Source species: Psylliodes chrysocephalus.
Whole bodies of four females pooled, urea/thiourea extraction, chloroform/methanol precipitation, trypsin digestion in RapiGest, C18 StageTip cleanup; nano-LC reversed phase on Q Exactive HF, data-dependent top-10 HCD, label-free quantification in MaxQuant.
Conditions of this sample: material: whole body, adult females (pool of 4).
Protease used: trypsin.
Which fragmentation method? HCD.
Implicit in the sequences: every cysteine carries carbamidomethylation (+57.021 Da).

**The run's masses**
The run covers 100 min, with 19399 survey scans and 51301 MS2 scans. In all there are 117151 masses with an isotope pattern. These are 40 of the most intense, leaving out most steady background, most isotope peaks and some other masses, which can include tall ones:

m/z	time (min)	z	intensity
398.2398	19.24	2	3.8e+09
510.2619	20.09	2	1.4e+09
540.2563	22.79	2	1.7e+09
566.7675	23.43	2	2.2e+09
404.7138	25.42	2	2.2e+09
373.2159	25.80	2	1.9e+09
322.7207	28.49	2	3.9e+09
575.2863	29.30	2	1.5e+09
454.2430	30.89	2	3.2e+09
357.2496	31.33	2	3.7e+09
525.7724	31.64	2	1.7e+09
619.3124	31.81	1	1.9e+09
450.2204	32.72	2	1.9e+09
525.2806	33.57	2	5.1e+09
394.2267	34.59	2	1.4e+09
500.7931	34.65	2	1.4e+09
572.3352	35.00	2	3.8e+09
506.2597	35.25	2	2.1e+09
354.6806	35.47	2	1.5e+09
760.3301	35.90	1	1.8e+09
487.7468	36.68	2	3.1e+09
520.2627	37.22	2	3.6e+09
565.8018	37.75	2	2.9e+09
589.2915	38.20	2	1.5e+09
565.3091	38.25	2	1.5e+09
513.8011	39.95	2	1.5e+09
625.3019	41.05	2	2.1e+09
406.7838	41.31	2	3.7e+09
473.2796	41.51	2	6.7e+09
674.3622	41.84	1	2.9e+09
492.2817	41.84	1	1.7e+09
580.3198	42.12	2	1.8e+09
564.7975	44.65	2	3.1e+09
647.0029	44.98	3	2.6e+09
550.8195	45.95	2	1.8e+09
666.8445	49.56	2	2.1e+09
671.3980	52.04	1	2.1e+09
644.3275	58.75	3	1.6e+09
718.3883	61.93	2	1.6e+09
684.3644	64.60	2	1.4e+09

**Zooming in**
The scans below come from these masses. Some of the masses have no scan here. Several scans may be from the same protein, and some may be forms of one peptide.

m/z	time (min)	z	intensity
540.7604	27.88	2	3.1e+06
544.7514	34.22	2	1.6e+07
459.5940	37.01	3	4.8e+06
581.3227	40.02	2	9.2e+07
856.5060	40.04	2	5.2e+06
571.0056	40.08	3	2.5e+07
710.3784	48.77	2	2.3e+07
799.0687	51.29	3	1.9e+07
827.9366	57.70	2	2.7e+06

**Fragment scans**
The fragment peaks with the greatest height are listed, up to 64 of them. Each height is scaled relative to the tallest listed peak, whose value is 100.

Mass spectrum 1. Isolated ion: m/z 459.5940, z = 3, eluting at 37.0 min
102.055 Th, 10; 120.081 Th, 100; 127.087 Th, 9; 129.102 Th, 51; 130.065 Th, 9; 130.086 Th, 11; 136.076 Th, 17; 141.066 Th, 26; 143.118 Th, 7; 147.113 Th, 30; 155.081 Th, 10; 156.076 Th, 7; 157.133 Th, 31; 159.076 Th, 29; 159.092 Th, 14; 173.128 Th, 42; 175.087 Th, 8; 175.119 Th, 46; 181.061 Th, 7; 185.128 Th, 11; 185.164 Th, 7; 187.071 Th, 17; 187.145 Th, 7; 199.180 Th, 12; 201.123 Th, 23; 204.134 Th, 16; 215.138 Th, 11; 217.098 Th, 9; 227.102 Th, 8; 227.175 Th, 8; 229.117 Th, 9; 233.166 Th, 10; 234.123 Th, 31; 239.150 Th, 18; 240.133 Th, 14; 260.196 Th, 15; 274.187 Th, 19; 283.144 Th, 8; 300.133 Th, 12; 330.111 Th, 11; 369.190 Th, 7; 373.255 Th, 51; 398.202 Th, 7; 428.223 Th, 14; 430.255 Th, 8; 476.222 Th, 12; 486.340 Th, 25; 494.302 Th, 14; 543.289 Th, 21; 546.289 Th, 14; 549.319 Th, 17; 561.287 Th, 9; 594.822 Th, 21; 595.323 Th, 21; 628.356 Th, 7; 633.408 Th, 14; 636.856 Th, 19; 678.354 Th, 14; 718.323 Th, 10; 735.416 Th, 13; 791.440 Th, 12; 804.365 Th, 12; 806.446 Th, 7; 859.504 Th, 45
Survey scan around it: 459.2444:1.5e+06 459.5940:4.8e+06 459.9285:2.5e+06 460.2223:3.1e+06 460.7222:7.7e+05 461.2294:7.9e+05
Interpreted peaks: {"imm(E)": 102.055, "imm(F)": 120.081, "y1": 175.119, "a2": 234.123, "y2": 274.187, "y3": 373.255, "y7 2+": 430.255, "y4": 486.340, "y8 2+": 494.302, "b9-H2O 2+": 543.289, "y5": 633.408, "y7": 859.504}
Likeliest peptide: NFQKPEFLVVR [very high]

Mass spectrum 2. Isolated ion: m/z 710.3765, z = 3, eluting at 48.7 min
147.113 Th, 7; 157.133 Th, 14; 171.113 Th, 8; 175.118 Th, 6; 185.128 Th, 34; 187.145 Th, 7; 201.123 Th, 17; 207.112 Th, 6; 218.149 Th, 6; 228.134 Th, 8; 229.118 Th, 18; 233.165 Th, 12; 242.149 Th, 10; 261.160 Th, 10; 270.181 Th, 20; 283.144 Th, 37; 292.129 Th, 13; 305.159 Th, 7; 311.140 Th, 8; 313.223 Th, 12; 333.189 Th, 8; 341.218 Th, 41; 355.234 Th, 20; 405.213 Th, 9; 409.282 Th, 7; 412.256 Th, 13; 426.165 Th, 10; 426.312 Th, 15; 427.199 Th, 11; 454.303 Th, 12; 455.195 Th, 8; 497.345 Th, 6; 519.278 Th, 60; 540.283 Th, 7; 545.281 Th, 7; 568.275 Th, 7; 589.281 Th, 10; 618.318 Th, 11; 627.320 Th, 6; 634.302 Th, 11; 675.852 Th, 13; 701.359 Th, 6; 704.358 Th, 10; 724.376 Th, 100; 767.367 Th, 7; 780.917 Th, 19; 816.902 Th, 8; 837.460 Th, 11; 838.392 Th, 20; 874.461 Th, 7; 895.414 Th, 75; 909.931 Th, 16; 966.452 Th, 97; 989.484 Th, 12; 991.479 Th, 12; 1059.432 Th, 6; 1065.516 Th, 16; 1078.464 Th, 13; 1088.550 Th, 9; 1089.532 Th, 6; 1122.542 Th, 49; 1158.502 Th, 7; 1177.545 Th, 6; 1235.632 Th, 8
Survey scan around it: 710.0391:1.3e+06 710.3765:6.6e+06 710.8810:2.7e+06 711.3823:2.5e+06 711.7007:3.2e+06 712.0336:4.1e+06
Interpreted peaks: {"y1": 175.118, "a2": 207.112, "b3": 292.129, "y3": 333.189, "int(AGYI)": 405.213, "a4": 427.199, "b4": 455.195, "a5": 540.283, "b5": 568.275, "y11-H2O 2+": 618.318, "y11 2+": 627.320, "y12 2+": 675.852, "p-NH3 3+": 704.358, "y13 2+": 724.376, "y14 2+": 780.917, "y15 2+": 837.460, "y11-H2O": 1235.632}
Likeliest peptide: YAGYIIPPPPPRPNFDASR via the M+1 peak [high]

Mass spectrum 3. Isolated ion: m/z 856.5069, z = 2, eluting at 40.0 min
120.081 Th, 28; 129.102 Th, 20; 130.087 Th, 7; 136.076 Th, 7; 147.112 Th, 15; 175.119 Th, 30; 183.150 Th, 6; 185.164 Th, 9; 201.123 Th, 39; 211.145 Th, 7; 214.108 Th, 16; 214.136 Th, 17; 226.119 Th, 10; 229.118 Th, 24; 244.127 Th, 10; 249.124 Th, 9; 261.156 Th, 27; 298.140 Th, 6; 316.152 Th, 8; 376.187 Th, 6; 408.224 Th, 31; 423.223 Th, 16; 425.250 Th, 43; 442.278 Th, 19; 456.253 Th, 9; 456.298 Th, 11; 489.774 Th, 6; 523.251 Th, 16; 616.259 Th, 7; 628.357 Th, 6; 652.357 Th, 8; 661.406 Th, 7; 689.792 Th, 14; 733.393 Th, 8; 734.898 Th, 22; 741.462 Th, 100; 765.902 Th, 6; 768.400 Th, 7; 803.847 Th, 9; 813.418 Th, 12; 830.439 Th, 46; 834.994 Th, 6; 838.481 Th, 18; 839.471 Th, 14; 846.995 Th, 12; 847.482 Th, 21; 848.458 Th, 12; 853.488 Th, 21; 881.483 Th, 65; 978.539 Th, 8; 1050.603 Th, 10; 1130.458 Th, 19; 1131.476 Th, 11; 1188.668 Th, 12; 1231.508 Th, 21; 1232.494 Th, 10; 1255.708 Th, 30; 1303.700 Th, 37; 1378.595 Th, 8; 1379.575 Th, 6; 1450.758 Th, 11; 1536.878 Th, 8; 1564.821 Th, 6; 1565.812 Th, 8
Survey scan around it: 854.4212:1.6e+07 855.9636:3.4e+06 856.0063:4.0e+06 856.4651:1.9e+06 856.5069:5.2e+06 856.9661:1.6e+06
Interpreted peaks: {"imm(Y)": 136.076, "y1": 175.119, "a2": 185.164, "b4": 456.298, "y11 2+": 628.357, "y5": 661.406, "p-H2O 2+": 846.995, "p-NH3 2+": 847.482, "b10": 1050.603, "y11": 1255.708, "b14": 1536.878}
Likeliest peptide: VLSRPNAAQLPIIYR via the M+1 peak [very low]

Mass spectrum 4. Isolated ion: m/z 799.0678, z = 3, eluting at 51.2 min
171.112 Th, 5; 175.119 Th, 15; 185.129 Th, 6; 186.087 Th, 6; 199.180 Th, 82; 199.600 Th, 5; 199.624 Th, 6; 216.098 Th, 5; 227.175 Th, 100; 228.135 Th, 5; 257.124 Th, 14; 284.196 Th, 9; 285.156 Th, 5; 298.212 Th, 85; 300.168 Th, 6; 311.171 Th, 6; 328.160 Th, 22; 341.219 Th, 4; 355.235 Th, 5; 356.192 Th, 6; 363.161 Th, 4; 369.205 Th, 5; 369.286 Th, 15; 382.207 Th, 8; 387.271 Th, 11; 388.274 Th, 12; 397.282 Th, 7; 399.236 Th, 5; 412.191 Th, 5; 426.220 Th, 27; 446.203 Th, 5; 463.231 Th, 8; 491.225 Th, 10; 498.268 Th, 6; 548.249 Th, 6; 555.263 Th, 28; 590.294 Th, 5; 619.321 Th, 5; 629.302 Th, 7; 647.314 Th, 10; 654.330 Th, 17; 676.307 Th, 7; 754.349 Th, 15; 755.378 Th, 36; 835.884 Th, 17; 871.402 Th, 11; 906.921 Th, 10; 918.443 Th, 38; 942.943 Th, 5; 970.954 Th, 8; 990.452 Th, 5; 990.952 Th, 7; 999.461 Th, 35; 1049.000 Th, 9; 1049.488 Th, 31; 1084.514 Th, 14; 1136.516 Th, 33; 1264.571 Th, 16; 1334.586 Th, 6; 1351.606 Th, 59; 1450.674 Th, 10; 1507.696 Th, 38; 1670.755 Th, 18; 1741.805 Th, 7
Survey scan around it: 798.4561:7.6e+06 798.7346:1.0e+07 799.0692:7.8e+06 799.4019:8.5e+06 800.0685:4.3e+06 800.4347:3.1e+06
Interpreted peaks: {"int(AV)": 171.112, "y1": 175.119, "int(LA)": 185.129, "int(GGA)": 186.087, "a2": 199.180, "int(SQ)": 216.098, "b2": 227.175, "int(AVG)": 228.135, "int(GGAA)": 257.124, "int(LAV)": 284.196, "int(AVGG)": 285.156, "b3": 298.212, "int(LAVG)": 341.219, "a4": 369.286, "b4": 397.282, "y4": 426.220, "y5": 555.263, "y6": 654.330, "y12 2+": 676.307, "y14 2+": 754.349, "y7": 755.378, "y15 2+": 835.884, "y16 2+": 871.402, "y17 2+": 906.921, "y8": 918.443, "y19 2+": 970.954, "y20-H2O 2+": 990.452, "y20-NH3 2+": 990.952, "y20 2+": 999.461, "y21 2+": 1049.000, "y9": 1049.488, "y22 2+": 1084.514, "y10": 1136.516, "y11": 1264.571, "y12-NH3": 1334.586, "y12": 1351.606, "y13": 1450.674, "y14": 1507.696, "y15": 1670.755, "y16": 1741.805}
Likeliest peptide: LLAVGGAAAYGVSQSMYTVEGGHR via the M+1 peak [very high]

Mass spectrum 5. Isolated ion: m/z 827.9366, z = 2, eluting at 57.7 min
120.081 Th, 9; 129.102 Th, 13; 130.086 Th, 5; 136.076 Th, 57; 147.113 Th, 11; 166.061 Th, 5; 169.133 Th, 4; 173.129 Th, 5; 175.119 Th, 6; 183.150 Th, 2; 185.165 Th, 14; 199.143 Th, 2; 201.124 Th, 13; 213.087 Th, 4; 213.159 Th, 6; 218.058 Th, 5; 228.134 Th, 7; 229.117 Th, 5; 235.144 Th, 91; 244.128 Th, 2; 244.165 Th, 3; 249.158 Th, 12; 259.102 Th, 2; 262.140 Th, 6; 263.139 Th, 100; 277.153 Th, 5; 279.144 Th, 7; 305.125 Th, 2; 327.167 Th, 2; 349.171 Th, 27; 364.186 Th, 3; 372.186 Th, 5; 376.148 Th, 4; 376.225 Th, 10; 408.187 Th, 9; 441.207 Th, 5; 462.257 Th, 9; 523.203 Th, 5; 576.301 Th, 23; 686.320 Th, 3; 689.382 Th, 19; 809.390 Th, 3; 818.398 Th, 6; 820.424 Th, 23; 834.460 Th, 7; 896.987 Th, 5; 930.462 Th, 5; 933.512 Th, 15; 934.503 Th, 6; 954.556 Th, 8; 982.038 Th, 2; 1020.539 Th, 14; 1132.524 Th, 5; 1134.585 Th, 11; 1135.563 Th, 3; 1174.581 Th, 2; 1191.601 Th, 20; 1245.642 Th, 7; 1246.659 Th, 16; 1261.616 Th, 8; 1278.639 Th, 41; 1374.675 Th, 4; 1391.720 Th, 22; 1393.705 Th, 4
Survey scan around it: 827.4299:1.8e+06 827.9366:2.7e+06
Interpreted peaks: {"y1-H2O": 129.102, "y1-NH3": 130.086, "imm(Y)": 136.076, "y1": 147.113, "int(LS-CO)": 173.129, "int(LS)": 201.124, "int(LN)": 228.134, "a2": 235.144, "y2-H2O": 244.128, "int(YL-CO)": 249.158, "int(SGN)": 259.102, "y2": 262.140, "b2": 263.139, "int(YL)": 277.153, "y3": 349.171, "int(YLS)": 364.186, "int(LSGN)": 372.186, "b3": 376.225, "y4": 462.257, "y5": 576.301, "y6": 689.382, "y7": 820.424, "y8": 933.512, "y9": 1020.539, "y10": 1134.585, "y11": 1191.601, "y12-NH3": 1261.616, "y12": 1278.639, "y13": 1391.720}
Likeliest peptide: VYLSGNSLMLNISDK via the M+1 peak [high]

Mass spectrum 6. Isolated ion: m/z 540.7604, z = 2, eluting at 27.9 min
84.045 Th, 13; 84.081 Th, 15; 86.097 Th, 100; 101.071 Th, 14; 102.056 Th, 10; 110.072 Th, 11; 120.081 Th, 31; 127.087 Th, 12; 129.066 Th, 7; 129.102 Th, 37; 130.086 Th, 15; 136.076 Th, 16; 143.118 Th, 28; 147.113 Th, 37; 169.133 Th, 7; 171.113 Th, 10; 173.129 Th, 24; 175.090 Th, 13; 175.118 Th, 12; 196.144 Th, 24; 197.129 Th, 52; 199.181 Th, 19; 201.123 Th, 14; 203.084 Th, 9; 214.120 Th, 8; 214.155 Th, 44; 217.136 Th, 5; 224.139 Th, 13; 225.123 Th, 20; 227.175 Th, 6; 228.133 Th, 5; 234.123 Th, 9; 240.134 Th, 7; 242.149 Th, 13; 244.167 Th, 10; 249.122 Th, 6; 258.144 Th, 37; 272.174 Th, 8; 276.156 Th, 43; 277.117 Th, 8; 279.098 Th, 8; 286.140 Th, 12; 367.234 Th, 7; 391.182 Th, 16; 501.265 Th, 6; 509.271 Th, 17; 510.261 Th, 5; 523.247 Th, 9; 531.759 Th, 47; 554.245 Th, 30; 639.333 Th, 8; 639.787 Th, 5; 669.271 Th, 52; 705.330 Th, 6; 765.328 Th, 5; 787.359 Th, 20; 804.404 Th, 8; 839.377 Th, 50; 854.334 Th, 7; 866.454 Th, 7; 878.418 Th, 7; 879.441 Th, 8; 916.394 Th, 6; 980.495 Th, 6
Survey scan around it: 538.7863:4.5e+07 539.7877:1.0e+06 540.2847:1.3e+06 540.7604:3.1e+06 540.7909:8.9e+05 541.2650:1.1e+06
Interpreted peaks: {"imm(E-H2O)": 84.045, "imm(K-NH3)": 84.081, "imm(L/I)": 86.097, "a1": 101.071, "imm(E)": 102.056, "y1-H2O": 129.102, "y1-NH3": 130.086, "imm(Y)": 136.076, "int(LG-CO)": 143.118, "y1": 147.113, "int(LG)": 171.113, "a2": 214.155, "b2-H2O": 224.139, "b2-NH3": 225.123, "b2": 242.149, "y2-H2O": 258.144, "y2": 276.156, "int(DY)": 279.098, "int(GLD)": 286.140, "y3": 391.182, "b5-H2O": 509.271, "p-H2O 2+": 531.759, "y4": 554.245, "y5": 669.271, "y6-NH3": 765.328, "b7-H2O": 787.359, "y7": 839.377}
Likeliest peptide: QLGLDYDEK [high]

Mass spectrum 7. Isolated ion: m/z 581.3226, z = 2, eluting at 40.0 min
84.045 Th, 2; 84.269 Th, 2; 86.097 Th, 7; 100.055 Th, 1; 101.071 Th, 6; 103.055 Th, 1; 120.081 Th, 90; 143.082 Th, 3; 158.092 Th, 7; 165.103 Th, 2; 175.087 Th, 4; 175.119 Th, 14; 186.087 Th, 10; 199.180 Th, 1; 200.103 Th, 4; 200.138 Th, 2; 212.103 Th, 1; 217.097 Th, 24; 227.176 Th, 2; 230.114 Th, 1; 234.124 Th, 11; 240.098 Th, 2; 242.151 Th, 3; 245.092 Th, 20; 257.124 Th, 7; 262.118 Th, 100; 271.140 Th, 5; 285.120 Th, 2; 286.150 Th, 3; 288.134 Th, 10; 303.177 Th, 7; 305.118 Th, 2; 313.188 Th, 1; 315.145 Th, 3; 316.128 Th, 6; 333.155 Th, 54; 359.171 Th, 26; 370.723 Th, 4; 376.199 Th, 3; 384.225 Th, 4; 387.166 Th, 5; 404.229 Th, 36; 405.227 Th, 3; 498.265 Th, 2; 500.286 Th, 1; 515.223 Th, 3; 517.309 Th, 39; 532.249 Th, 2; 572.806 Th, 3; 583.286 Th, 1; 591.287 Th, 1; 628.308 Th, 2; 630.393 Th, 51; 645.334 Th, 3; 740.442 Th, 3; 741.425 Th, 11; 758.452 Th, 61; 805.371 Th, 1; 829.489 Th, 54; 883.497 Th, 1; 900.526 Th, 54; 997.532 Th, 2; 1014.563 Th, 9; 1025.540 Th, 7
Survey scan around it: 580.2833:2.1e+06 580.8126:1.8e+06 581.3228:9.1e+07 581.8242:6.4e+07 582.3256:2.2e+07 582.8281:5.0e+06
Interpreted peaks: {"imm(Q-NH3)": 84.045, "imm(L/I)": 86.097, "imm(Q)": 101.071, "imm(F)": 120.081, "int(AA)": 143.082, "y1-NH3": 158.092, "y1": 175.119, "int(NA)": 186.087, "int(LI-CO)": 199.180, "int(AQ)": 200.103, "int(TQ-H2O)": 212.103, "int(LI)": 227.176, "int(TQ)": 230.114, "a2": 234.124, "int(QL)": 242.151, "b2-NH3": 245.092, "int(NAA)": 257.124, "b2": 262.118, "int(AAQ)": 271.140, "y2-NH3": 286.150, "y2": 303.177, "int(AQL)": 313.188, "b3-H2O": 315.145, "b3-NH3": 316.128, "b3": 333.155, "y6-H2O 2+": 370.723, "int(AAQL)": 384.225, "b4-NH3": 387.166, "y3": 404.229, "y4-NH3": 500.286, "b5-NH3": 515.223, "y4": 517.309, "b5": 532.249, "p-NH3 2+": 572.806, "b6-NH3": 628.308, "y5": 630.393, "b6": 645.334, "y6-H2O": 740.442, "y6-NH3": 741.425, "y6": 758.452, "y7": 829.489, "y8-NH3": 883.497, "y8": 900.526, "y9": 1014.563}
Likeliest peptide: FNAAQLITQR [very high]

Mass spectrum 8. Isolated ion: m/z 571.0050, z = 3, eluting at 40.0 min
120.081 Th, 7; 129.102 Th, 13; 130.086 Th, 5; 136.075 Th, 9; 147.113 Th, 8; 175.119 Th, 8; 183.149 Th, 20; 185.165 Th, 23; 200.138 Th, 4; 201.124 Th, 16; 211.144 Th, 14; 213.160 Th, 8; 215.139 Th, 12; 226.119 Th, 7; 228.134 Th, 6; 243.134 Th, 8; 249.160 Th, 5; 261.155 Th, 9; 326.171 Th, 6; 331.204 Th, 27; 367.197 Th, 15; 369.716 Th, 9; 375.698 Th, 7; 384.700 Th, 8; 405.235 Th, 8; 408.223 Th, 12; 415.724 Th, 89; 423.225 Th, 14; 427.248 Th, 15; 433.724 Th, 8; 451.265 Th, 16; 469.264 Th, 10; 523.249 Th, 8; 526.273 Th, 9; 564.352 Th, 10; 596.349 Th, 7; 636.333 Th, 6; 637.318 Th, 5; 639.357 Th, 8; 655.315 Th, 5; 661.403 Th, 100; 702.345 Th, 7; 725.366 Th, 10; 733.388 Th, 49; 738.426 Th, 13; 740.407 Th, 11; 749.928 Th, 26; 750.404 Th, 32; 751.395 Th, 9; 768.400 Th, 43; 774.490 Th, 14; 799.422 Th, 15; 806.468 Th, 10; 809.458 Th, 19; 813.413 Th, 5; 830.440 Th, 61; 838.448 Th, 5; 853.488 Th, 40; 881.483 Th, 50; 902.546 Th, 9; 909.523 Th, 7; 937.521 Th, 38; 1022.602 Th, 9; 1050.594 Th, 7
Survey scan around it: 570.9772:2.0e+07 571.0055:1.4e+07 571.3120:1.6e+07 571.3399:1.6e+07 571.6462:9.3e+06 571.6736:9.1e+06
Interpreted peaks: {"imm(Y)": 136.075, "y1": 175.119, "a2": 185.165, "b2": 213.160, "y5 2+": 331.204, "b7 2+": 369.716, "b8 2+": 405.235, "y3": 451.265, "b9 2+": 469.264, "y4": 564.352, "y5": 661.403, "b7": 738.426, "y13 2+": 749.928, "y6": 774.490, "y14 2+": 806.468, "b8": 809.458, "y7": 902.546, "a9": 909.523, "b9": 937.521}
Likeliest peptide: VLSRPNAAQLPIIYR [very high]
Probable co-eluting peptide: IEGRPGASLPPLDFNK/3 at m/z 570.98, with y1 147.113, b2 243.134, y2 261.155, y3 408.223, y4 523.249, y5 636.333, y6 733.388, b8 768.400, y7 830.440, b9 881.483

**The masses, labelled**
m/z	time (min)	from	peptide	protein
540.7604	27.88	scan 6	QLGLDYDEK	Prohibitin (A0A9P0CH14)
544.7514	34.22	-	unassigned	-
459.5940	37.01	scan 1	NFQKPEFLVVR	Sorting nexin (A0A9P0CRZ4)
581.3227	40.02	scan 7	FNAAQLITQR	Prohibitin (A0A9P0CH14)
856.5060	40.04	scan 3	VLSRPNAAQLPIIYR via the M+1 peak (only a guess)	Prohibitin (A0A9P0CH14), if the peptide is right
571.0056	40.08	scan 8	VLSRPNAAQLPIIYR	Prohibitin (A0A9P0CH14)
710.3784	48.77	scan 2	YAGYIIPPPPPRPNFDASR via the M+1 peak	Sorting nexin (A0A9P0CRZ4)
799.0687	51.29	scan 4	LLAVGGAAAYGVSQSMYTVEGGHR via the M+1 peak	Prohibitin (A0A9P0CH14)
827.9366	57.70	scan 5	VYLSGNSLMLNISDK via the M+1 peak	Prohibitin (A0A9P0CH14)

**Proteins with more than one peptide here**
- Scans 1 and 2: 2 peptides of Sorting nexin (PSYICH_LOCUS5683, A0A9P0CRZ4). These scans cover residues 45-55 and 73-91 of its 394 residues.
- Scans 4, 5, 6, 7 and 8: 5 peptides of Prohibitin (PSYICH_LOCUS3127, A0A9P0CH14). These scans cover residues 28-51, 110-133, 150-159 and 273-287 of its 332 residues. Scan 3 may belong here too.